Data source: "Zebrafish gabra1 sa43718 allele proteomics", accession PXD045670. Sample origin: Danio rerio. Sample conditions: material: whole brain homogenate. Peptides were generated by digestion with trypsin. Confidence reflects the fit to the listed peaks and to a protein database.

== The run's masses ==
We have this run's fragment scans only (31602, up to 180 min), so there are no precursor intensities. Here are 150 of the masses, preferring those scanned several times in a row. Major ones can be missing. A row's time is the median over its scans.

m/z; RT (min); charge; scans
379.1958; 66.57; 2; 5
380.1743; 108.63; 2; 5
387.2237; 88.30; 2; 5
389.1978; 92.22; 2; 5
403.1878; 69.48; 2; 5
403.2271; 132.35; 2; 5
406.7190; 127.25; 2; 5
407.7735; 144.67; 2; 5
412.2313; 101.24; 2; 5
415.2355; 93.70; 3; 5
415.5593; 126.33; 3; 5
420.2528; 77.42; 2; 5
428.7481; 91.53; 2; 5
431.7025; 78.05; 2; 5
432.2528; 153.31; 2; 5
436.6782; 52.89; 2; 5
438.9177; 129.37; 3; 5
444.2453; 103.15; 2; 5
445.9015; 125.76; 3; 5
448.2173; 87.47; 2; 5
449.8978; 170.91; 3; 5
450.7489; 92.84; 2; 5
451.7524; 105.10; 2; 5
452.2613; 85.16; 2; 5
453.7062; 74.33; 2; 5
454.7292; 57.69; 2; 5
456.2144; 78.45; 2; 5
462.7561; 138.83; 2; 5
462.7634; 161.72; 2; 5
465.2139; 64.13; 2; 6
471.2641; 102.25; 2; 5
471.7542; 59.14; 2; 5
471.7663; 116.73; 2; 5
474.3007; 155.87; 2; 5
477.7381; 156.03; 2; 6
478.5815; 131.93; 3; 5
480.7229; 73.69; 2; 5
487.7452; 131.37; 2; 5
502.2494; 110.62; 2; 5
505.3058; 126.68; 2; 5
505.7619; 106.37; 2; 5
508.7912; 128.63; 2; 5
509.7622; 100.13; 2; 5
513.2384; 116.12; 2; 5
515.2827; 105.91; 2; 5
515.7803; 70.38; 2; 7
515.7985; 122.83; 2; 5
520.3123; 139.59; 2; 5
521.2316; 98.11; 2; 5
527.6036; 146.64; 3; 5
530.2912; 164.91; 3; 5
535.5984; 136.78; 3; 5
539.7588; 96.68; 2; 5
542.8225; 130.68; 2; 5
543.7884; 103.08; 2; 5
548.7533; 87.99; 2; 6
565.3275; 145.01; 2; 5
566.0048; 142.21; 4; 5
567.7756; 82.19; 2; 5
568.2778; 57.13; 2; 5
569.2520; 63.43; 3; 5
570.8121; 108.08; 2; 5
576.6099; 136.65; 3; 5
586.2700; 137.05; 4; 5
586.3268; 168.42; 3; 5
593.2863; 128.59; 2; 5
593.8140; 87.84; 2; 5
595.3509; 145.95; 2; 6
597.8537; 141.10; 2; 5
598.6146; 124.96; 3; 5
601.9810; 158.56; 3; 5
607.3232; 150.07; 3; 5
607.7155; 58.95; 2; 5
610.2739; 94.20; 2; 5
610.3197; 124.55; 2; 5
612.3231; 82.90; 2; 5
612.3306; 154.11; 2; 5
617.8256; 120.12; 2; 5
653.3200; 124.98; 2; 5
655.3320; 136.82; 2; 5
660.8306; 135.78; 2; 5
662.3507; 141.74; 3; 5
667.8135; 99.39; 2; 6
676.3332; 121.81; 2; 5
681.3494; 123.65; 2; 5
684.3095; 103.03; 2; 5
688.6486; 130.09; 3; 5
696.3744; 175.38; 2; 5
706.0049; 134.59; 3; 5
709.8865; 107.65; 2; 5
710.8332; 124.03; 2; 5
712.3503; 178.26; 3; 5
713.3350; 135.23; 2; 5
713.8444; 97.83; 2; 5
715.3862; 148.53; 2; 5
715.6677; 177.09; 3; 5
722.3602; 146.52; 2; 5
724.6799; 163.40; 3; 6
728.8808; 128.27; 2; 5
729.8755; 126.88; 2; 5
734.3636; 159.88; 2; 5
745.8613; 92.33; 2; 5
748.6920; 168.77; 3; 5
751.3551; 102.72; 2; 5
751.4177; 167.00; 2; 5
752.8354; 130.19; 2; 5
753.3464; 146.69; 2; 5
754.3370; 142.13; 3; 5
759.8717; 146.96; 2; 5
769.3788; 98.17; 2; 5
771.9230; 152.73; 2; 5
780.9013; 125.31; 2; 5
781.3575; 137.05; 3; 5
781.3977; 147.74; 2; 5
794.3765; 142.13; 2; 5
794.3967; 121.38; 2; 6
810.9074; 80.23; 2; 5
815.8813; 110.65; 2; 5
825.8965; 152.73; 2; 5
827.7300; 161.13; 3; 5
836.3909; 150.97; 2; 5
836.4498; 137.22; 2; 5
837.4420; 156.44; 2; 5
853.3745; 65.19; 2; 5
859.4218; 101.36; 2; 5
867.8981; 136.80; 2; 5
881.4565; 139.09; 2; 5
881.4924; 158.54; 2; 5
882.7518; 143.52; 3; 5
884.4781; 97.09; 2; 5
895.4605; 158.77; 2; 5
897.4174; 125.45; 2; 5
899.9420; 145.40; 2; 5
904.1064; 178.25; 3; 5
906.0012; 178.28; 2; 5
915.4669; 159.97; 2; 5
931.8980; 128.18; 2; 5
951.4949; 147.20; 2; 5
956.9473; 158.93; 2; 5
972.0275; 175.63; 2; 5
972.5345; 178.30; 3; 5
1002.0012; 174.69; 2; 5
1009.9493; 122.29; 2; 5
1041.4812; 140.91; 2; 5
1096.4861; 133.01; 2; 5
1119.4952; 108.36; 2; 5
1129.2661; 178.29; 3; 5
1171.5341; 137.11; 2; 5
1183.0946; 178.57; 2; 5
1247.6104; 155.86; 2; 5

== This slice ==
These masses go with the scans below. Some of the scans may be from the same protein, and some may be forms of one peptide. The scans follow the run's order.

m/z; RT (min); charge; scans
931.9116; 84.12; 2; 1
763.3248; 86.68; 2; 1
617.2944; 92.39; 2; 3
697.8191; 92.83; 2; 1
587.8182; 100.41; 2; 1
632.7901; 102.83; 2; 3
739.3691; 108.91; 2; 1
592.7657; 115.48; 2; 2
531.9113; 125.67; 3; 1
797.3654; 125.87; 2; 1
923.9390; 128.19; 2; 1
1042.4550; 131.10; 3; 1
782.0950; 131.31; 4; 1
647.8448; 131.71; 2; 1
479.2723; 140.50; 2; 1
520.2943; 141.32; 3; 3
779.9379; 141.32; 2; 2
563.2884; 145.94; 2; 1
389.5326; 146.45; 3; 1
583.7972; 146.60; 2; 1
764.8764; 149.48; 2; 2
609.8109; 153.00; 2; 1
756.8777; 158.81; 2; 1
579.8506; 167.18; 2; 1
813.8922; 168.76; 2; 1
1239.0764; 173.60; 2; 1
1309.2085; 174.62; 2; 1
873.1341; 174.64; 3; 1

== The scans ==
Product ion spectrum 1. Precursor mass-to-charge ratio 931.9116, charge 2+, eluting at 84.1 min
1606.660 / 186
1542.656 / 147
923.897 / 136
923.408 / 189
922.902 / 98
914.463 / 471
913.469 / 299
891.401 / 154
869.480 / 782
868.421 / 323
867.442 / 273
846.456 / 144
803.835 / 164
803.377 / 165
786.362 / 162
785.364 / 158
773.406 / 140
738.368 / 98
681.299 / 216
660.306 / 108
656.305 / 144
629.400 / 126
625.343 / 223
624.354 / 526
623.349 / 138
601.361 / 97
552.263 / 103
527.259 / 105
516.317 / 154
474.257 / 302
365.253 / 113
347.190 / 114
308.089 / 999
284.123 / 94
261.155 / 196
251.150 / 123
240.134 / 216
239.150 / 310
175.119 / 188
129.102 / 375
Best match: QKPADVDM(ox)QEEEADGGK
Probability: 0.60
Other possibilities: something else, probability 0.40
Source protein: Protein LLP homolog (llph, Q3B748), if the peptide is right
Peak identities:
261.155 → y(3)
1606.660 → y(15)
803.835 → y(15)++
129.102 → y(1)-H2O
1542.656 → y(15)-CH4SO
239.150 → b(2)-H2O
240.134 → b(2)-NH3
922.902 → precursor-H2O++
923.408 → precursor-NH3++

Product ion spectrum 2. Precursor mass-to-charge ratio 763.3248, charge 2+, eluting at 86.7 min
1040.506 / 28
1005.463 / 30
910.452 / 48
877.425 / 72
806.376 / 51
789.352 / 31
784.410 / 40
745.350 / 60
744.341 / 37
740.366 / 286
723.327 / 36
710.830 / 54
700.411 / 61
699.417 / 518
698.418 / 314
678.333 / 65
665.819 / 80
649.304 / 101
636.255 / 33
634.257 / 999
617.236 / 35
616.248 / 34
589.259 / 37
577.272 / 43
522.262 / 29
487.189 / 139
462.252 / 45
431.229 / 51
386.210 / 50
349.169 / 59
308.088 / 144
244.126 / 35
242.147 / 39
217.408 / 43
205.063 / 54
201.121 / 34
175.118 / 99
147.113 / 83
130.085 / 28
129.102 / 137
Best match: M(ox)GSDNQAQTDLSDK
Probability: 0.90
Source protein: Uncharacterized protein tnxba isoform X1 (tnxba, A0AC58HJB9)
Peak identities:
147.113 → y(1)
349.169 → y(3)
462.252 → y(4)
577.272 → y(5)
678.333 → y(6)
806.376 → y(7)
877.425 → y(8)
1005.463 → y(9)
205.063 → b(2)
129.102 → y(1)-H2O
130.085 → y(1)-NH3
244.126 → y(2)-H2O
789.352 → y(7)-NH3

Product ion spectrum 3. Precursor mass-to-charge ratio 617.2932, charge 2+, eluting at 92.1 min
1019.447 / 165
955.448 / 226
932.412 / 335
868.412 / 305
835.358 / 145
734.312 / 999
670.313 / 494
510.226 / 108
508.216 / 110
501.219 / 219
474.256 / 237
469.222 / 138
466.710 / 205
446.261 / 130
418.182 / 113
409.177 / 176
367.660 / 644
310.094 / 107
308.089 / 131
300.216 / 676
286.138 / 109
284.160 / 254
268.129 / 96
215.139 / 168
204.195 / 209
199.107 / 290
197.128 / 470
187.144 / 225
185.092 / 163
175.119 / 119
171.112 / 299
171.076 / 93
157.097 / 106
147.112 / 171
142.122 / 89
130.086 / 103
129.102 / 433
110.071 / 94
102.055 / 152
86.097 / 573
Best match: LTSPTPEEM(ox)GR
Probability: 0.99
Source protein: T-complex protein 1 subunit theta isoform X1 (cct8, A0ACD6B7F7)
Peak identities:
175.119 → y(1)
508.216 → y(4)
734.312 → y(6)
367.660 → y(6)++
835.358 → y(7)
418.182 → y(7)++
932.412 → y(8)
466.710 → y(8)++
1019.447 → y(9)
510.226 → y(9)++
215.139 → b(2)
670.313 → y(6)-CH4SO
409.177 → y(7)-H2O++
868.412 → y(8)-CH4SO
955.448 → y(9)-CH4SO
501.219 → y(9)-H2O++
197.128 → b(2)-H2O
284.160 → b(3)-H2O
187.144 → a(2)
157.097 → int(SP-CO)
171.112 → int(PT-CO)
185.092 → int(SP)
199.107 → int(PT)
268.129 → int(TSP-H2O)
286.138 → int(TSP)
86.097 → imm L/I
102.055 → imm E

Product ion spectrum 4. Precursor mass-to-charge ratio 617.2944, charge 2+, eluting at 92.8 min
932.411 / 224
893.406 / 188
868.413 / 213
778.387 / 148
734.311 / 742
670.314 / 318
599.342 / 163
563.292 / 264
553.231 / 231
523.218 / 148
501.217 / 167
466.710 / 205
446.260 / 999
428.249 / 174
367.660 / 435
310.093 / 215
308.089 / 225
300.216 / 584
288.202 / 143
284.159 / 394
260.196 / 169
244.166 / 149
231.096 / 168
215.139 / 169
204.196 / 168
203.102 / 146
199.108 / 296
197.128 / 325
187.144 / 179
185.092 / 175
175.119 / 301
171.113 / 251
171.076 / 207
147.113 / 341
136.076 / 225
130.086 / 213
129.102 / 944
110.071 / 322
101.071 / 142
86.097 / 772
Same precursor as scan 3. Shared peaks include that scan's b(2), y(1), y(6), y(6)++, y(8) and y(8)++.
Best match: LTSPTPEEM(ox)GR
Probability: 0.90
Source protein: T-complex protein 1 subunit theta isoform X1 (cct8, A0ACD6B7F7)
Peak identities:
175.119 → y(1)
734.311 → y(6)
367.660 → y(6)++
932.411 → y(8)
466.710 → y(8)++
215.139 → b(2)
670.314 → y(6)-CH4SO
868.413 → y(8)-CH4SO
501.217 → y(9)-H2O++
197.128 → b(2)-H2O
284.159 → b(3)-H2O
187.144 → a(2)
86.097 → imm L/I

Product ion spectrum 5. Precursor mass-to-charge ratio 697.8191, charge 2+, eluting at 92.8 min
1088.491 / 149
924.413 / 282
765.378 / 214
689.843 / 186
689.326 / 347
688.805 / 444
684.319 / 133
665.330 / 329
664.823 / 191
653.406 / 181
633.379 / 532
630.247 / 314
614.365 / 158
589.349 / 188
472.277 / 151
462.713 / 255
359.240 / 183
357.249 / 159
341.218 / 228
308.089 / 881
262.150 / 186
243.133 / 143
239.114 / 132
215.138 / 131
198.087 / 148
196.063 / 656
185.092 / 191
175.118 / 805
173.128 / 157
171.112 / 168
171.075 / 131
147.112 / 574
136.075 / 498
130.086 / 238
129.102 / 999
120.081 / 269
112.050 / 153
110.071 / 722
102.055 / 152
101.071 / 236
Best match: ERNDDYNEIAR
Probability: 0.90
Source protein: Synaptojanin-1 (synj1, A0A8M2B1N6)
Peak identities:
175.118 → y(1)
359.240 → y(3)
765.378 → y(6)
630.247 → b(5)
102.055 → a(1)
688.805 → precursor-H2O++
136.075 → imm Y

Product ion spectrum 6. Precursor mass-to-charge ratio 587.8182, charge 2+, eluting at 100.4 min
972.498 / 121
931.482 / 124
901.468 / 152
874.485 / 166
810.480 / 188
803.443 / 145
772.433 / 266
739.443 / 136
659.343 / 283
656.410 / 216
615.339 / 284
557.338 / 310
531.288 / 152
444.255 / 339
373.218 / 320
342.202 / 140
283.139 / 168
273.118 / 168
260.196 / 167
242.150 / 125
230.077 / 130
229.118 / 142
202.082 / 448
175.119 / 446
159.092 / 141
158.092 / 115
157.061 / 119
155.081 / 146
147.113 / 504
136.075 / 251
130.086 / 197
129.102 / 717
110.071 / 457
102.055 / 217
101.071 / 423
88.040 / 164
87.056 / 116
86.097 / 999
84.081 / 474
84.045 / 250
Best match: ATQAM(ox)VLAPTR
Probability: 0.99
Source protein: RNA helicase (eif4a1a, Q802C9)
Peak identities:
175.119 → y(1)
373.218 → y(3)
444.255 → y(4)
557.338 → y(5)
656.410 → y(6)
803.443 → y(7)
874.485 → y(8)
158.092 → y(1)-NH3
739.443 → y(7)-CH4SO
810.480 → y(8)-CH4SO
155.081 → b(2)-H2O
283.139 → b(3)-H2O
84.045 → imm Q-NH3
86.097 → imm L/I
101.071 → imm Q

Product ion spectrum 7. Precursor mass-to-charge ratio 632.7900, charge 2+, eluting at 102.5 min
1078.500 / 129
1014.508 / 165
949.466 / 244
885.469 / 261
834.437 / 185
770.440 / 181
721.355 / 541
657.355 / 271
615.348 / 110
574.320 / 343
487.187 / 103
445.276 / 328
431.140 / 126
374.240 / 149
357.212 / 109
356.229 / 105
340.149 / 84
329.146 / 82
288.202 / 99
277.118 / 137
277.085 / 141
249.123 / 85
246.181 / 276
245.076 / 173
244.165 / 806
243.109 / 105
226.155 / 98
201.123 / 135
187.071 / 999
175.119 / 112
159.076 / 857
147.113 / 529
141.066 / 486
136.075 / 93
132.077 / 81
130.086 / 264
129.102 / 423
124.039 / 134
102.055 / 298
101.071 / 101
Best match: GEEDLM(ox)EAQVK
Probability: 0.99
Source protein: T-complex protein 1 subunit theta isoform X1 (cct8, A0ACD6B7F7)
Peak identities:
147.113 → y(1)
246.181 → y(2)
374.240 → y(3)
445.276 → y(4)
574.320 → y(5)
721.355 → y(6)
834.437 → y(7)
949.466 → y(8)
1078.500 → y(9)
187.071 → b(2)
431.140 → b(4)
129.102 → y(1)-H2O
130.086 → y(1)-NH3
356.229 → y(3)-H2O
357.212 → y(3)-NH3
657.355 → y(6)-CH4SO
770.440 → y(7)-CH4SO
885.469 → y(8)-CH4SO
1014.508 → y(9)-CH4SO
159.076 → a(2)
245.076 → int(ED)
277.085 → int(M(ox)E)
329.146 → int(EAQ)
101.071 → imm Q
102.055 → imm E

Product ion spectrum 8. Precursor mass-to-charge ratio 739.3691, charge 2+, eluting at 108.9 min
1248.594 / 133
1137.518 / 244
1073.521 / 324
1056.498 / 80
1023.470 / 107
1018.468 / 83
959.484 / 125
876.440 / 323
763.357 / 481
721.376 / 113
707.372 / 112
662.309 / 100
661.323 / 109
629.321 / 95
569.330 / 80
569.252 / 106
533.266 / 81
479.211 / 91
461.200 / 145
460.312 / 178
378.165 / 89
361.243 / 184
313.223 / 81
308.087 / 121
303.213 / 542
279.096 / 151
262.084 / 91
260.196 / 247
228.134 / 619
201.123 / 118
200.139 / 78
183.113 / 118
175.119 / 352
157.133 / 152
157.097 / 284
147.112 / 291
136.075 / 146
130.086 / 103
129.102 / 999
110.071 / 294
Best match: GVAINM(ox)ITEDDKR
Probability: 0.99
Source protein: RNA helicase (eif4a1a, Q802C9)
Peak identities:
175.119 → y(1)
303.213 → y(2)
533.266 → y(4)
662.309 → y(5)
763.357 → y(6)
876.440 → y(7)
1023.470 → y(8)
1137.518 → y(9)
661.323 → y(11)++
157.097 → b(2)
228.134 → b(3)
959.484 → y(8)-CH4SO
1073.521 → y(9)-CH4SO
629.321 → y(11)-CH4SO++
129.102 → a(2)
200.139 → a(3)
707.372 → precursor-CH4SO++
262.084 → int(NM(ox))

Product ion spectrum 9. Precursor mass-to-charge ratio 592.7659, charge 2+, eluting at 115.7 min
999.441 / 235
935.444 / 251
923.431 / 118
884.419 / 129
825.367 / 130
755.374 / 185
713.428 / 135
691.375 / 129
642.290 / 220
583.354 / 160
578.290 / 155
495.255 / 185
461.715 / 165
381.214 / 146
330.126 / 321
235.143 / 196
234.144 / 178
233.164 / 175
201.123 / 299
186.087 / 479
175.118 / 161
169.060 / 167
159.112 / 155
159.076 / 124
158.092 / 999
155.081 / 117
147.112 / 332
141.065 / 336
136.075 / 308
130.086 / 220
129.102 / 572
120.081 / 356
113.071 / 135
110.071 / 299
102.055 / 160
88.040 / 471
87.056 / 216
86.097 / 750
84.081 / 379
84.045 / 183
Best match: NADELM(ox)NFSK
Probability: 0.99
Source protein: T-complex protein 1 subunit theta isoform X1 (cct8, A0ACD6B7F7)
Peak identities:
147.112 → y(1)
234.144 → y(2)
381.214 → y(3)
495.255 → y(4)
642.290 → y(5)
755.374 → y(6)
884.419 → y(7)
999.441 → y(8)
186.087 → b(2)
129.102 → y(1)-H2O
130.086 → y(1)-NH3
578.290 → y(5)-CH4SO
691.375 → y(6)-CH4SO
935.444 → y(8)-CH4SO
169.060 → b(2)-NH3
87.056 → a(1)
158.092 → a(2)
84.045 → imm E-H2O
84.081 → imm K-NH3
86.097 → imm L/I
88.040 → imm D
102.055 → imm E
120.081 → imm F

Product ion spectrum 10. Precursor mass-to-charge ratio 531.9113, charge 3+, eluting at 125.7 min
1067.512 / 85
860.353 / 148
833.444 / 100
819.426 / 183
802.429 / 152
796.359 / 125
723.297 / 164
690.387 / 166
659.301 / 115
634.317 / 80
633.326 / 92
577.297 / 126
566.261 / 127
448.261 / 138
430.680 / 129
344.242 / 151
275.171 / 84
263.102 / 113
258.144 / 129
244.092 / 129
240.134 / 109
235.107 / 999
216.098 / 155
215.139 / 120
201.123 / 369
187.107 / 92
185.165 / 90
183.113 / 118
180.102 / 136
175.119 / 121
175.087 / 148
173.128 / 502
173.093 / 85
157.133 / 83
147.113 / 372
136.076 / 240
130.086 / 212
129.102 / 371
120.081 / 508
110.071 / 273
Best match: DFTVSALHGDM(ox)EQK
Probability: 0.90
Source protein: RNA helicase (eif4a1a, Q802C9)
Peak identities:
147.113 → y(1)
275.171 → y(2)
723.297 → y(6)
860.353 → y(7)
430.680 → y(7)++
566.261 → y(10)++
263.102 → b(2)
129.102 → y(1)-H2O
130.086 → y(1)-NH3
258.144 → y(2)-NH3
659.301 → y(6)-CH4SO
796.359 → y(7)-CH4SO
1067.512 → y(10)-CH4SO
235.107 → a(2)
173.128 → int(TV-CO)
183.113 → int(TV-H2O)
187.107 → int(VS)
201.123 → int(TV)
110.071 → imm H
120.081 → imm F
Further peaks fit a co-eluting peptide: NEELEAMVK (2+, m/z 531.76): b(2) 244.092, y(4) 448.261, y(5) 577.297, y(6) 690.387, y(7) 819.426

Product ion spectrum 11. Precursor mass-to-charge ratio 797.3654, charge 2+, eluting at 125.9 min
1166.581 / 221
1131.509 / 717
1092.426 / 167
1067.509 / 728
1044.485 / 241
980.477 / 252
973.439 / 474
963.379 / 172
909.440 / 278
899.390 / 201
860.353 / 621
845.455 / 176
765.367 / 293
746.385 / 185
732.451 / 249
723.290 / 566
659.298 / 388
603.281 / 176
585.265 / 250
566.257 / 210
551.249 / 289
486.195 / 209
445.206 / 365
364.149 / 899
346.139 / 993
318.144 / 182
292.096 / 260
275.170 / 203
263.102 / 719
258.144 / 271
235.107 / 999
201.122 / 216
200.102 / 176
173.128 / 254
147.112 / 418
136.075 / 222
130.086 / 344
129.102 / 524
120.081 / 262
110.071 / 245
Same neutral mass as scan 10, in a different charge state and at about the same time. Shared peaks include that scan's b(2), y(1), y(2), y(6), y(7) and y(10)++.
Best match: DFTVSALHGDM(ox)EQK
Probability: 0.99
Source protein: RNA helicase (eif4a1a, Q802C9)
Peak identities:
147.112 → y(1)
275.170 → y(2)
551.249 → y(4)
723.290 → y(6)
860.353 → y(7)
973.439 → y(8)
1044.485 → y(9)
1131.509 → y(10)
566.257 → y(10)++
263.102 → b(2)
364.149 → b(3)
129.102 → y(1)-H2O
130.086 → y(1)-NH3
258.144 → y(2)-NH3
659.298 → y(6)-CH4SO
909.440 → y(8)-CH4SO
980.477 → y(9)-CH4SO
1067.509 → y(10)-CH4SO
1166.581 → y(11)-CH4SO
346.139 → b(3)-H2O
445.206 → b(4)-H2O
603.281 → b(6)-H2O
235.107 → a(2)
765.367 → precursor-CH4SO++
173.128 → int(TV-CO)
201.122 → int(TV)
110.071 → imm H
120.081 → imm F

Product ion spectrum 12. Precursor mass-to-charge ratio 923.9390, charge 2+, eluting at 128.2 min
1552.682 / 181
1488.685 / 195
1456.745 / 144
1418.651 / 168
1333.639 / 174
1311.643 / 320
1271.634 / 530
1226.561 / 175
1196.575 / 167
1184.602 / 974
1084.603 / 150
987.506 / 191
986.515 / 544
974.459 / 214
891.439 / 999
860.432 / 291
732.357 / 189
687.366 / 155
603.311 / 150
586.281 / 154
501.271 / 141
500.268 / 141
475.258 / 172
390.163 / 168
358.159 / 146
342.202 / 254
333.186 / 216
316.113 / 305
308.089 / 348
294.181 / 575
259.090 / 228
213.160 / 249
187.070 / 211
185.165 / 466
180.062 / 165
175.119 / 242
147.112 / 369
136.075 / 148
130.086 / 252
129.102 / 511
Best match: GEELM(ox)SPLNQEQAASAR
Probability: 0.90
Source protein: Unconventional myosin-Ic (myo1cb, A0A286Y9H2)
Peak identities:
175.119 → y(1)
333.186 → y(3)
475.258 → y(5)
603.311 → y(6)
732.357 → y(7)
860.432 → y(8)
974.459 → y(9)
1184.602 → y(11)
1271.634 → y(12)
1418.651 → y(13)
187.070 → b(2)
316.113 → b(3)
586.281 → y(6)-NH3

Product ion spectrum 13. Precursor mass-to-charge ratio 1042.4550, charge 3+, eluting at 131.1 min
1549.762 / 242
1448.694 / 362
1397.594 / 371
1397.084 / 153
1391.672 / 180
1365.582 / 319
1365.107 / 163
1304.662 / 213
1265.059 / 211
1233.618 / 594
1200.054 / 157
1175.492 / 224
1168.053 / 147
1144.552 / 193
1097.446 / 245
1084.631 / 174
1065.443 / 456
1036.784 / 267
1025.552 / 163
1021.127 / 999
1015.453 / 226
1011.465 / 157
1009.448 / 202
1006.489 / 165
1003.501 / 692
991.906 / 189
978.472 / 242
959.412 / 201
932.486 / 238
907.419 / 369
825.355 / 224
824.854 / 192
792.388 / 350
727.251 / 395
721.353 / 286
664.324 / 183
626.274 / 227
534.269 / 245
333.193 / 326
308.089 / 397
Best match: (ac)-SSEHEDRPRDNGPEGM(ox)EPDGVIESNWK
Probability: 0.90
Source protein: RNA helicase (eif4a1a, Q802C9)
Peak identities:
333.193 → y(2)
534.269 → y(4)
932.486 → y(8)
1144.552 → y(10)
1200.054 → y(21)++
727.251 → b(6)
626.274 → b(10)++
1365.582 → b(11)
824.854 → b(14)++
1097.446 → b(19)++
1175.492 → b(21)++
1397.084 → b(25)++
1168.053 → y(21)-CH4SO++
1021.127 → precursor-CH4SO+++
1036.784 → precursor-NH3+++
825.355 → b(14)++ M+1
1397.594 → b(25)++ M+1

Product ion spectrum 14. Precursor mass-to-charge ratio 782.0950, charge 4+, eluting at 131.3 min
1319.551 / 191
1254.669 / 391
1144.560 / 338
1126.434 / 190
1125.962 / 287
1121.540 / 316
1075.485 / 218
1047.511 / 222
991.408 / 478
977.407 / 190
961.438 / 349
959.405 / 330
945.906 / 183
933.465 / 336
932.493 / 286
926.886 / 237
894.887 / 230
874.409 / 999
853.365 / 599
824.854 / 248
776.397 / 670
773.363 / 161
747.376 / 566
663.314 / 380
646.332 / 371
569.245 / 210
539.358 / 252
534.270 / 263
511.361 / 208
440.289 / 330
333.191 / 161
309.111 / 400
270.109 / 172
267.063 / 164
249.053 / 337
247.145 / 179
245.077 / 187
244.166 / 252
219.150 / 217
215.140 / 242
The same neutral mass as scan 13, in a different charge state and at about the same time. The peaks in common include that scan's b(14)++, y(2), y(4), y(8) and y(10).
Best match: (ac)-SSEHEDRPRDNGPEGM(ox)EPDGVIESNWK
Probability: 0.90
Source protein: RNA helicase (eif4a1a, Q802C9)
Peak identities:
333.191 → y(2)
534.270 → y(4)
663.314 → y(5)
776.397 → y(6)
932.493 → y(8)
1047.511 → y(9)
1144.560 → y(10)
824.854 → b(14)++
853.365 → b(15)++
569.245 → b(15)+++
926.886 → b(16)++
991.408 → b(17)++
1125.962 → b(20)++
270.109 → int(PDG)

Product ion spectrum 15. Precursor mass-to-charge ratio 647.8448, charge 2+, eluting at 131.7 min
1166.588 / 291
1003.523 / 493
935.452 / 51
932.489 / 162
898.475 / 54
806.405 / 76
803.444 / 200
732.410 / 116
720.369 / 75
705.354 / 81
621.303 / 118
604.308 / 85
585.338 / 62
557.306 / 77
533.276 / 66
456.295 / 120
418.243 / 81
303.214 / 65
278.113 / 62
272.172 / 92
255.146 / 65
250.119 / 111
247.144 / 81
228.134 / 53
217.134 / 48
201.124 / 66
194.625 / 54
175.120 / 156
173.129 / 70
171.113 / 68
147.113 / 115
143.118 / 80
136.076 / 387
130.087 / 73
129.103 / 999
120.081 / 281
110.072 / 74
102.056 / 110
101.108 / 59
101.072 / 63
Best match: KYAEAFEALPR
Probability: 0.99
Source protein: T-complex protein 1 subunit theta isoform X1 (cct8, A0ACD6B7F7)
Peak identities:
175.120 → y(1)
272.172 → y(2)
456.295 → y(4)
585.338 → y(5)
732.410 → y(6)
803.444 → y(7)
932.489 → y(8)
1003.523 → y(9)
1166.588 → y(10)
255.146 → y(2)-NH3
101.108 → a(1)
102.056 → imm E
120.081 → imm F
136.076 → imm Y

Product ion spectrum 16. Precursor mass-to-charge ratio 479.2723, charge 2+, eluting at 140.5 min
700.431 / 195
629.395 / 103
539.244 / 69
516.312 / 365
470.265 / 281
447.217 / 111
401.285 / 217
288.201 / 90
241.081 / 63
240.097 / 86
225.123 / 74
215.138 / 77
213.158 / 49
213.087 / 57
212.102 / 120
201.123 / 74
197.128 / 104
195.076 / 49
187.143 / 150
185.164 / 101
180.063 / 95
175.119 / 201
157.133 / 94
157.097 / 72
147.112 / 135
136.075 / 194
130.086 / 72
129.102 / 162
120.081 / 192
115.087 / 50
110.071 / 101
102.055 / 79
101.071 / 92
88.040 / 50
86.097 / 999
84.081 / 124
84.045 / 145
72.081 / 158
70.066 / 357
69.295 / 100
Best match: QEAIDILR
Probability: 0.99
Source protein: Synaptojanin-1 (synj1, A0A8M2B1N6)
Peak identities:
175.119 → y(1)
288.201 → y(2)
401.285 → y(3)
516.312 → y(4)
629.395 → y(5)
700.431 → y(6)
240.097 → b(2)-H2O
241.081 → b(2)-NH3
539.244 → b(5)-H2O
101.071 → a(1)
470.265 → precursor-H2O++
84.045 → imm E-H2O
86.097 → imm L/I
88.040 → imm D
102.055 → imm E

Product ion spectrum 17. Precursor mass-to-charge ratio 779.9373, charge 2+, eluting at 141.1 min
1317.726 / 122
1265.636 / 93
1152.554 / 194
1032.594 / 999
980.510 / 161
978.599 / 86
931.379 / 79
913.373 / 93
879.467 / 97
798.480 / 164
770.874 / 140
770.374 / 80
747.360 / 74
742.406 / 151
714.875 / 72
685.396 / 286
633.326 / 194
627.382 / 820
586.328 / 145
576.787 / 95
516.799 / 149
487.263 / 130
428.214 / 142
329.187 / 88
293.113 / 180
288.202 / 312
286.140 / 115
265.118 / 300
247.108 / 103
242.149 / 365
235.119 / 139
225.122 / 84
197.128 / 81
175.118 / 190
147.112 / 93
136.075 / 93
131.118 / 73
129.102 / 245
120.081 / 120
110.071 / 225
Best match: LQADVPHIVVGTPGR
Probability: 0.99
Source protein: RNA helicase (eif4a1a, Q802C9)
Peak identities:
175.118 → y(1)
487.263 → y(5)
586.328 → y(6)
685.396 → y(7)
798.480 → y(8)
1032.594 → y(10)
516.799 → y(10)++
1317.726 → y(13)
242.149 → b(2)
428.214 → b(4)
714.875 → y(14)-NH3++
225.122 → b(2)-NH3
197.128 → int(VP)
235.119 → int(PH)
286.140 → int(ADV)
110.071 → imm H
Further peaks fit a co-eluting peptide: EYLGDTHDPIEIR (2+, m/z 779.38): y(2) 288.202, b(2) 293.113, y(5) 627.382, y(6) 742.406, y(7) 879.467, b(8) 931.379, y(8) 980.510, y(10) 1152.554

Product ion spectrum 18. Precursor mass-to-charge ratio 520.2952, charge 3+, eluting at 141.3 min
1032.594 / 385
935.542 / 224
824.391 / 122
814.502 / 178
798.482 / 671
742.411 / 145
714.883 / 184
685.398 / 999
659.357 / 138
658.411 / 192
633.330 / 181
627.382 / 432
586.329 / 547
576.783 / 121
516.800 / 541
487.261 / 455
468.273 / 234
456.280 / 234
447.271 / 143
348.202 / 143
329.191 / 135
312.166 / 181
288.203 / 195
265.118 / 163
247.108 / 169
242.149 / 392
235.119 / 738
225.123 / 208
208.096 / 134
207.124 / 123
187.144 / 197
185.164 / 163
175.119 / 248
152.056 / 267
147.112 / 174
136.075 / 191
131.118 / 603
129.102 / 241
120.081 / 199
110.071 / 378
Same neutral mass as scan 17, in a different charge state and at about the same time. Recurring here: that scan's b(2), y(1), y(5), y(6), y(7), y(8), y(10) and y(10)++.
Best match: LQADVPHIVVGTPGR
Probability: 0.99
Source protein: RNA helicase (eif4a1a, Q802C9)
Peak identities:
175.119 → y(1)
329.191 → y(3)
487.261 → y(5)
586.329 → y(6)
685.398 → y(7)
798.482 → y(8)
935.542 → y(9)
468.273 → y(9)++
1032.594 → y(10)
516.800 → y(10)++
242.149 → b(2)
312.166 → y(3)-NH3
714.883 → y(14)-NH3++
225.123 → b(2)-NH3
207.124 → int(PH-CO)
235.119 → int(PH)
348.202 → int(PHI)
447.271 → int(VPHI)
110.071 → imm H

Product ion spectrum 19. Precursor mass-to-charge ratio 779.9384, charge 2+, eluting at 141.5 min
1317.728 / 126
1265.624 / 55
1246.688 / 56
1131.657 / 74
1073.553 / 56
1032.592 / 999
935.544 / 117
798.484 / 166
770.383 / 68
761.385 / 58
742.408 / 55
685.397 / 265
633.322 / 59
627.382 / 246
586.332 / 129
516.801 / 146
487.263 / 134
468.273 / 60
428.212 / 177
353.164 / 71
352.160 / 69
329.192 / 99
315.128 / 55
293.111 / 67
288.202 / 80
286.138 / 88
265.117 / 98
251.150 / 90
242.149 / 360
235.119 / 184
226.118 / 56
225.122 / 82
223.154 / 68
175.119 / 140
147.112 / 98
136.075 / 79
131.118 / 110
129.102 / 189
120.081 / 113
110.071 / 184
The same neutral mass as scan 18, at another charge and at about the same time. Recurring here: that scan's y(5), y(6), y(7), y(8), y(9), y(9)++, y(10) and y(10)++.
Best match: LQADVPHIVVGTPGR
Probability: 0.99
Source protein: RNA helicase (eif4a1a, Q802C9)
Peak identities:
175.119 → y(1)
329.192 → y(3)
487.263 → y(5)
586.332 → y(6)
685.397 → y(7)
798.484 → y(8)
935.544 → y(9)
468.273 → y(9)++
1032.592 → y(10)
516.801 → y(10)++
1131.657 → y(11)
1246.688 → y(12)
1317.728 → y(13)
242.149 → b(2)
428.212 → b(4)
761.385 → b(7)
225.122 → b(2)-NH3
223.154 → int(HI-CO)
235.119 → int(PH)
251.150 → int(HI)
286.138 → int(ADV)
315.128 → int(QAD)
110.071 → imm H

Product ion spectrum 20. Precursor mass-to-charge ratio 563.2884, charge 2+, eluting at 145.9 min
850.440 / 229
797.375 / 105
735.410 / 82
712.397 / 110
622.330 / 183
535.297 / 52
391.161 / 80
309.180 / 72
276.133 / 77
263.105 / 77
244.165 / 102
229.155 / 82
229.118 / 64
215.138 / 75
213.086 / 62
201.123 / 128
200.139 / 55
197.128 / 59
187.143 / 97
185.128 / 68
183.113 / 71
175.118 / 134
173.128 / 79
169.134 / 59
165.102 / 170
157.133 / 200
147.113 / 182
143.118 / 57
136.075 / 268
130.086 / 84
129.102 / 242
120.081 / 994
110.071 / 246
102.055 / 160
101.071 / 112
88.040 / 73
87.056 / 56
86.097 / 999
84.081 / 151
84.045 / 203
Best match: FQDISAAAFR
Probability: 0.99
Source protein: L-threonine ammonia-lyase (LOC100331665, A0AC58H3C9)
Peak identities:
175.118 → y(1)
535.297 → y(5)
622.330 → y(6)
735.410 → y(7)
850.440 → y(8)
276.133 → b(2)
391.161 → b(3)
173.128 → int(IS-CO)
183.113 → int(IS-H2O)
201.123 → int(IS)
229.118 → int(DI)
84.045 → imm Q-NH3
86.097 → imm L/I
88.040 → imm D
101.071 → imm Q
120.081 → imm F

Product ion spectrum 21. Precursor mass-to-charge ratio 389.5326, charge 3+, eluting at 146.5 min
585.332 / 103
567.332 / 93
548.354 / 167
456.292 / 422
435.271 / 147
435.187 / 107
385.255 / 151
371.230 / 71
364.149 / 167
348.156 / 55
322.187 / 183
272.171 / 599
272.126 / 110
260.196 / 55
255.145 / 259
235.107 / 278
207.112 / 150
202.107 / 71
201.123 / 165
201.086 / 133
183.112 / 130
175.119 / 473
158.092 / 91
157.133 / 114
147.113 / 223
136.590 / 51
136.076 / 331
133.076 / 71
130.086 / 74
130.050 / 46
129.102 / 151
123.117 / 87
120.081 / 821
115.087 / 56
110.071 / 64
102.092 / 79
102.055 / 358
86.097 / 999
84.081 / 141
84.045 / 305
Against scan 15, the neutral mass is about 128.10 Da lighter. Recurring here: that scan's y(1), y(2), y(4) and y(5).
Best match: YAEAFEALPR
Probability: 0.99
Source protein: T-complex protein 1 subunit theta isoform X1 (cct8, A0ACD6B7F7)
Peak identities:
175.119 → y(1)
272.171 → y(2)
136.590 → y(2)++
385.255 → y(3)
456.292 → y(4)
585.332 → y(5)
235.107 → b(2)
364.149 → b(3)
435.187 → b(4)
158.092 → y(1)-NH3
255.145 → y(2)-NH3
207.112 → a(2)
201.086 → int(AE)
272.126 → int(AEA)
348.156 → int(EAF)
84.045 → imm E-H2O
86.097 → imm L/I
102.055 → imm E
120.081 → imm F
136.076 → imm Y

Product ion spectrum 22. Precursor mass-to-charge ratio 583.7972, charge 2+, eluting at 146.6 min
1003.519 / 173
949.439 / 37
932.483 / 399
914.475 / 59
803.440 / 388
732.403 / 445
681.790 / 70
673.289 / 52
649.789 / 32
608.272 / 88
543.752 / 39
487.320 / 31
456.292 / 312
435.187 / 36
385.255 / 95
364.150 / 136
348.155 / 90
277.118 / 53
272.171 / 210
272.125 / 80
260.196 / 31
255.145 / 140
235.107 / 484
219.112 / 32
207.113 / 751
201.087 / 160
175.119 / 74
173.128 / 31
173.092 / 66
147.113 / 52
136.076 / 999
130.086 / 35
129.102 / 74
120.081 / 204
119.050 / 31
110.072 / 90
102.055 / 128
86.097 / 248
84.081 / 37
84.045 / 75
Same neutral mass as scan 21, in a different charge state and at about the same time. Recurring here: scan 21's b(2), b(3), b(4), y(1), y(2), y(3) and y(4).
Best match: YAEAFEALPR
Probability: 0.99
Source protein: T-complex protein 1 subunit theta isoform X1 (cct8, A0ACD6B7F7)
Peak identities:
175.119 → y(1)
272.171 → y(2)
385.255 → y(3)
456.292 → y(4)
732.403 → y(6)
803.440 → y(7)
932.483 → y(8)
1003.519 → y(9)
235.107 → b(2)
364.150 → b(3)
435.187 → b(4)
255.145 → y(2)-NH3
914.475 → y(8)-H2O
207.113 → a(2)
173.092 → int(AE-CO)
201.087 → int(AE)
219.112 → int(AF)
272.125 → int(AEA)
277.118 → int(FE)
348.155 → int(EAF)
84.045 → imm E-H2O
86.097 → imm L/I
102.055 → imm E
120.081 → imm F
136.076 → imm Y

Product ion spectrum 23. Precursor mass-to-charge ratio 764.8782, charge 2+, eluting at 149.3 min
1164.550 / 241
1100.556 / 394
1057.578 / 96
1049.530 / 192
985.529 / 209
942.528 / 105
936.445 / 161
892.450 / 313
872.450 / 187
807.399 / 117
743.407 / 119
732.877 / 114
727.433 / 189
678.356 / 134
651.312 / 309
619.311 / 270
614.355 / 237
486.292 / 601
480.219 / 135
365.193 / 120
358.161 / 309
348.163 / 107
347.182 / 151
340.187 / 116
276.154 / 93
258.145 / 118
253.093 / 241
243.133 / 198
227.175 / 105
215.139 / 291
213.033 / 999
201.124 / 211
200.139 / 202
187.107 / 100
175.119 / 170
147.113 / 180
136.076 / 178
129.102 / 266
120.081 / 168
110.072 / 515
Best match: NLHDLEEATAM(ox)IR
Probability: 0.99
Source protein: T-complex protein 1 subunit theta isoform X1 (cct8, A0ACD6B7F7)
Peak identities:
175.119 → y(1)
678.356 → y(6)
807.399 → y(7)
936.445 → y(8)
1049.530 → y(9)
1164.550 → y(10)
651.312 → y(11)++
365.193 → b(3)
480.219 → b(4)
743.407 → y(7)-CH4SO
872.450 → y(8)-CH4SO
985.529 → y(9)-CH4SO
1100.556 → y(10)-CH4SO
619.311 → y(11)-CH4SO++
347.182 → b(3)-H2O
348.163 → b(3)-NH3
200.139 → a(2)
732.877 → precursor-CH4SO++
110.072 → imm H
Further peaks fit a co-eluting peptide: LEDLNSQLQPLEK (2+, m/z 763.91): y(1) 147.113, b(2) 243.133, y(2) 276.154, b(3) 358.161, y(4) 486.292, y(5) 614.355, y(6) 727.433, y(8) 942.528

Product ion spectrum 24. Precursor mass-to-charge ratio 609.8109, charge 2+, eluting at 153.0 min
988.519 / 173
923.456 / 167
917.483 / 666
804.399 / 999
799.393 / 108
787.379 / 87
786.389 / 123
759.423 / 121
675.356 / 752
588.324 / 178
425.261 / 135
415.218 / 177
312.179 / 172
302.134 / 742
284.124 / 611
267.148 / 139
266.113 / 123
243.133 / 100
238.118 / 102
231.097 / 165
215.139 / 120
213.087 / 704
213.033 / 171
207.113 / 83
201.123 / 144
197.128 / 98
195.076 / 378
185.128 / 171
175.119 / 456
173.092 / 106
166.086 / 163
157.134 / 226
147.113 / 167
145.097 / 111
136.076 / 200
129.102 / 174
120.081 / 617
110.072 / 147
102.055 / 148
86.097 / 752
Best match: (ac)-STALESYIHR
Probability: 0.99
Source protein: U6 snRNA-associated Sm-like protein LSm8 (lsm8, E7EZ02)
Peak identities:
175.119 → y(1)
312.179 → y(2)
425.261 → y(3)
588.324 → y(4)
675.356 → y(5)
804.399 → y(6)
917.483 → y(7)
988.519 → y(8)
231.097 → b(2)
302.134 → b(3)
415.218 → b(4)
786.389 → y(6)-H2O
787.379 → y(6)-NH3
213.087 → b(2)-H2O
284.124 → b(3)-H2O
102.055 → a(1)
145.097 → int(TA-CO)
157.134 → int(AL-CO)
173.092 → int(TA)
185.128 → int(AL)
215.139 → int(LE-CO)
243.133 → int(LE)
86.097 → imm L/I
110.072 → imm H
136.076 → imm Y

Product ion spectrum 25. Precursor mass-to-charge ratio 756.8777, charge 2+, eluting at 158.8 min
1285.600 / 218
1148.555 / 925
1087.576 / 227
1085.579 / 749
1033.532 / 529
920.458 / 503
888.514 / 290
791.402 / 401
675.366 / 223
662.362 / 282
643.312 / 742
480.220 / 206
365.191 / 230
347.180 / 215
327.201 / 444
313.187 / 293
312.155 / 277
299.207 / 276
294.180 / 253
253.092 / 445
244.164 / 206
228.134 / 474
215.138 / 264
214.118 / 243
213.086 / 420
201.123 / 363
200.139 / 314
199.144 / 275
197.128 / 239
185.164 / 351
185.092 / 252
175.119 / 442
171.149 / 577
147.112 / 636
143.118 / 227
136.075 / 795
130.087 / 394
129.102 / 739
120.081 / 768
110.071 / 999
Relative to scan 23, the neutral mass is about 16.00 Da lighter. Shared peaks include scan 23's b(3), b(4) and y(1). Moved by the same mass: that scan's y(6) to 662.362, y(7) to 791.402, y(8) to 920.458, y(9) to 1033.532, y(10) to 1148.555.
Best match: NLHDLEEATAMIR
Probability: 0.99
Source protein: T-complex protein 1 subunit theta isoform X1 (cct8, A0ACD6B7F7)
Peak identities:
175.119 → y(1)
662.362 → y(6)
791.402 → y(7)
920.458 → y(8)
1033.532 → y(9)
1148.555 → y(10)
1285.600 → y(11)
643.312 → y(11)++
228.134 → b(2)
365.191 → b(3)
480.220 → b(4)
347.180 → b(3)-H2O
200.139 → a(2)
110.071 → imm H

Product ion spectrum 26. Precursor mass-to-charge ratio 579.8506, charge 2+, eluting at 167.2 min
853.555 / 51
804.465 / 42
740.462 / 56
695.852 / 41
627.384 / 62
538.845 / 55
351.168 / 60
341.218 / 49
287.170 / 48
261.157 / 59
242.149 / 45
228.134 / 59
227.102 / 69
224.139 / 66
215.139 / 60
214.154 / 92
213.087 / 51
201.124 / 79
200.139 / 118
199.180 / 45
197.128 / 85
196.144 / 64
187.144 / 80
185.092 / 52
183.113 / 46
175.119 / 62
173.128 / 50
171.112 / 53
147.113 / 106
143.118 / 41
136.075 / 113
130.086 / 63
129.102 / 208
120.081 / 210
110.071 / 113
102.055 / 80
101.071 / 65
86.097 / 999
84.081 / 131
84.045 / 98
Best match: QLIINLLGM(ox)K
Probability: 0.90
Source protein: Synaptojanin-1 (synj1, A0A8M2B1N6)
Peak identities:
147.113 → y(1)
351.168 → y(3)
804.465 → y(7)
242.149 → b(2)
129.102 → y(1)-H2O
130.086 → y(1)-NH3
287.170 → y(3)-CH4SO
627.384 → y(6)-CH4SO
740.462 → y(7)-CH4SO
853.555 → y(8)-CH4SO
224.139 → b(2)-H2O
101.071 → a(1)
214.154 → a(2)
341.218 → int(IIN)
84.045 → imm Q-NH3
84.081 → imm K-NH3
86.097 → imm L/I

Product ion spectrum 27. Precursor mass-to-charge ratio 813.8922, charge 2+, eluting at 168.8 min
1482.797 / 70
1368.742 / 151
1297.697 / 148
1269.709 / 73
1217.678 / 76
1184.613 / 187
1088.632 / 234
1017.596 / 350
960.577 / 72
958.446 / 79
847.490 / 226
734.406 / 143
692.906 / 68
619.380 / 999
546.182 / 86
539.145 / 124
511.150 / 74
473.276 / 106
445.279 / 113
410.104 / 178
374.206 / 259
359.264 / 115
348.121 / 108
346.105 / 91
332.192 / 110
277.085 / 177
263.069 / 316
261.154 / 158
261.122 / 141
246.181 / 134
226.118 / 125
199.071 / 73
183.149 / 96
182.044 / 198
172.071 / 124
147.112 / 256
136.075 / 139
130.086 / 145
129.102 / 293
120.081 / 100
Best match: DM(ox)M(ox)EAGILDPYLVK
Probability: 0.99
Source protein: T-complex protein 1 subunit theta isoform X1 (cct8, A0ACD6B7F7)
Peak identities:
147.112 → y(1)
246.181 → y(2)
359.264 → y(3)
619.380 → y(5)
734.406 → y(6)
847.490 → y(7)
960.577 → y(8)
1017.596 → y(9)
1088.632 → y(10)
1217.678 → y(11)
263.069 → b(2)
410.104 → b(3)
539.145 → b(4)
129.102 → y(1)-H2O
130.086 → y(1)-NH3
199.071 → b(2)-CH4SO
346.105 → b(3)-CH4SO
546.182 → b(5)-CH4SO
511.150 → a(4)
261.122 → int(PY)
277.085 → int(M(ox)E)
348.121 → int(M(ox)EA)
374.206 → int(PYL)
473.276 → int(PYLV)
136.075 → imm Y

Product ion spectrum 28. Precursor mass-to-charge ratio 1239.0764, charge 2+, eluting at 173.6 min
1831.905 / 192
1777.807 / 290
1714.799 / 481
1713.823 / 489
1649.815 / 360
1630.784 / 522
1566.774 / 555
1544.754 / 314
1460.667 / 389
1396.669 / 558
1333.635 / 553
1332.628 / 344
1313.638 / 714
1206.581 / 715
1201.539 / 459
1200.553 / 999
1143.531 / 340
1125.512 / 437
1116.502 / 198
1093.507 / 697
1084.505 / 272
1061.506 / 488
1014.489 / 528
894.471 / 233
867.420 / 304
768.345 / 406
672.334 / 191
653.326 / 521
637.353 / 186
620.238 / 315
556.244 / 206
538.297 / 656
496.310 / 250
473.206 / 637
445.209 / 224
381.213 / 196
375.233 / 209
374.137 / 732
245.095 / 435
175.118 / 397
Best match: AGVPMEVM(diox)GLM(ox)LGEFVDDYTVR
Probability: 0.90
Source protein: 26S proteasome non-ATPase regulatory subunit 14 (psmd14, A3KNN5)
Peak identities:
175.118 → y(1)
375.233 → y(3)
538.297 → y(4)
653.326 → y(5)
768.345 → y(6)
867.420 → y(7)
1014.489 → y(8)
1143.531 → y(9)
1200.553 → y(10)
1313.638 → y(11)
1460.667 → y(12)
1630.784 → y(14)
1125.512 → y(19)++
1396.669 → y(12)-CH4SO
1566.774 → y(14)-CH4SO
1093.507 → y(19)-CH4SO++
1116.502 → y(19)-H2O++
620.238 → int(PMEVM(diox))

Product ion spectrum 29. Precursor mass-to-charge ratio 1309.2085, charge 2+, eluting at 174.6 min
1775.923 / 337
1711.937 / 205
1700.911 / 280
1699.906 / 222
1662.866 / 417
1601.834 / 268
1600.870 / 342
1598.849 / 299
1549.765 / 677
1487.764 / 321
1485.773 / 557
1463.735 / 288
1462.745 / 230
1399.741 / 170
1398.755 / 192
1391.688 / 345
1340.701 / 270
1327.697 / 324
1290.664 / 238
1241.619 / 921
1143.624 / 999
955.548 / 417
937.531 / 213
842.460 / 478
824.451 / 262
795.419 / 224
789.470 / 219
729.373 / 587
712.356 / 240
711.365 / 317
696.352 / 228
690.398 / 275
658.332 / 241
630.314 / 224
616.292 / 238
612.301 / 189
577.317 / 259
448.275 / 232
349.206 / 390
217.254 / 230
Best match: LATDTQVILLSATM(ox)PQEVLEVTTK
Probability: 0.99
Source protein: RNA helicase (eif4a1a, Q802C9)
Peak identities:
349.206 → y(3)
448.275 → y(4)
577.317 → y(5)
690.398 → y(6)
789.470 → y(7)
1143.624 → y(10)
1290.664 → y(11)
1391.688 → y(12)
696.352 → y(12)++
1462.745 → y(13)
1549.765 → y(14)
1662.866 → y(15)
1775.923 → y(16)
630.314 → b(6)
729.373 → b(7)
842.460 → b(8)
955.548 → b(9)
1699.906 → b(16)
1485.773 → y(14)-CH4SO
1598.849 → y(15)-CH4SO
1711.937 → y(16)-CH4SO
612.301 → b(6)-H2O
711.365 → b(7)-H2O
712.356 → b(7)-NH3
824.451 → b(8)-H2O
937.531 → b(9)-H2O
1700.911 → b(16) M+1

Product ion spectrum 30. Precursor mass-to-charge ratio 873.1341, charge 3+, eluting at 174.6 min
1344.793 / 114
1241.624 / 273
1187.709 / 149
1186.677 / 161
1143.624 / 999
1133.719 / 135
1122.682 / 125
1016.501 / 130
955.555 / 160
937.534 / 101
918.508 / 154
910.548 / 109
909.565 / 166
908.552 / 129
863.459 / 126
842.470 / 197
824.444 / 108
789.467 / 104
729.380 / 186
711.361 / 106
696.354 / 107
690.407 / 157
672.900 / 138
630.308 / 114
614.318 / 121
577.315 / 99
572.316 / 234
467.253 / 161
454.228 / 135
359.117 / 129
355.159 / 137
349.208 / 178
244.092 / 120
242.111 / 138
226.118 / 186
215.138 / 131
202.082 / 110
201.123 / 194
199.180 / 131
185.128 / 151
The same neutral mass as scan 29, at another charge and at about the same time. The peaks in common include scan 29's b(8), b(9), y(3), y(5), y(6), y(7), y(10) and y(12)++.
Best match: LATDTQVILLSATM(ox)PQEVLEVTTK
Probability: 0.90
Source protein: RNA helicase (eif4a1a, Q802C9)
Peak identities:
349.208 → y(3)
577.315 → y(5)
690.407 → y(6)
789.467 → y(7)
918.508 → y(8)
1143.624 → y(10)
572.316 → y(10)++
696.354 → y(12)++
185.128 → b(2)
630.308 → b(6)
729.380 → b(7)
842.470 → b(8)
955.555 → b(9)
711.361 → b(7)-H2O
824.444 → b(8)-H2O
937.534 → b(9)-H2O
201.123 → int(LS)
226.118 → int(PQ)
355.159 → int(PQE)
454.228 → int(PQEV)

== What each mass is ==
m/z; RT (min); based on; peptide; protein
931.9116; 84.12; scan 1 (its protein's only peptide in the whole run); QKPADVDM(ox)QEEEADGGK (uncertain); llph, if the peptide is right (rests on one peptide)
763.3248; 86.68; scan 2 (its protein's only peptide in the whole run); M(ox)GSDNQAQTDLSDK; tnxba (rests on one peptide)
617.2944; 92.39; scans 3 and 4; LTSPTPEEM(ox)GR; cct8
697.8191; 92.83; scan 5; ERNDDYNEIAR; synj1
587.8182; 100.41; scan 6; ATQAM(ox)VLAPTR; eif4a1a
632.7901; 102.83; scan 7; GEEDLM(ox)EAQVK; cct8
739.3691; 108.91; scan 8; GVAINM(ox)ITEDDKR; eif4a1a
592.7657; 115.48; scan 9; NADELM(ox)NFSK; cct8
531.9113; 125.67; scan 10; DFTVSALHGDM(ox)EQK; eif4a1a
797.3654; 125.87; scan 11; DFTVSALHGDM(ox)EQK; eif4a1a
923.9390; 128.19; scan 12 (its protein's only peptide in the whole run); GEELM(ox)SPLNQEQAASAR; myo1cb (rests on one peptide)
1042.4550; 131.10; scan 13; (ac)-SSEHEDRPRDNGPEGM(ox)EPDGVIESNWK; eif4a1a
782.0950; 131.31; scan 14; (ac)-SSEHEDRPRDNGPEGM(ox)EPDGVIESNWK; eif4a1a
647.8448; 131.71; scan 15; KYAEAFEALPR; cct8
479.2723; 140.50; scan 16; QEAIDILR; synj1
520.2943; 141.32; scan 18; LQADVPHIVVGTPGR; eif4a1a
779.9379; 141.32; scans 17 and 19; LQADVPHIVVGTPGR; eif4a1a
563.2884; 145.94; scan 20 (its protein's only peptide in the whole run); FQDISAAAFR; L-threonine ammonia-lyase (A0AC58H3C9) (rests on one peptide)
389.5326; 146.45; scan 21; YAEAFEALPR; cct8
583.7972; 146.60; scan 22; YAEAFEALPR; cct8
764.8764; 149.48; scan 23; NLHDLEEATAM(ox)IR; cct8
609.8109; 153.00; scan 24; (ac)-STALESYIHR; lsm8
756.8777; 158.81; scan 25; NLHDLEEATAMIR; cct8
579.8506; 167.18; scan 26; QLIINLLGM(ox)K; synj1
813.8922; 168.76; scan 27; DM(ox)M(ox)EAGILDPYLVK; cct8
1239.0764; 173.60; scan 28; AGVPMEVM(diox)GLM(ox)LGEFVDDYTVR; psmd14
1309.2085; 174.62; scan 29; LATDTQVILLSATM(ox)PQEVLEVTTK; eif4a1a
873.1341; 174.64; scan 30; LATDTQVILLSATM(ox)PQEVLEVTTK; eif4a1a

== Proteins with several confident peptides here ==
- Scans 3, 4, 7, 9, 15, 21, 22, 23, 25 and 27: 7 peptides of T-complex protein 1 subunit theta isoform X1 (cct8, A0ACD6B7F7). These scans cover residues 153-165, 261-281, 336-346, 440-450 and 491-504 of its 558 residues.
- Scans 5, 16 and 26: 3 peptides of Synaptojanin-1 (synj1, A0A8M2B1N6). These scans cover residues 296-305, 478-485 and 704-714 of its 1610 residues.
- Scans 6, 8, 10, 11, 13, 14, 17, 18, 19, 29 and 30: 6 peptides of RNA helicase (eif4a1a, Q802C9). These scans cover residues 2-28, 100-110, 147-161, 203-226, 296-309 and 370-382 of its 406 residues.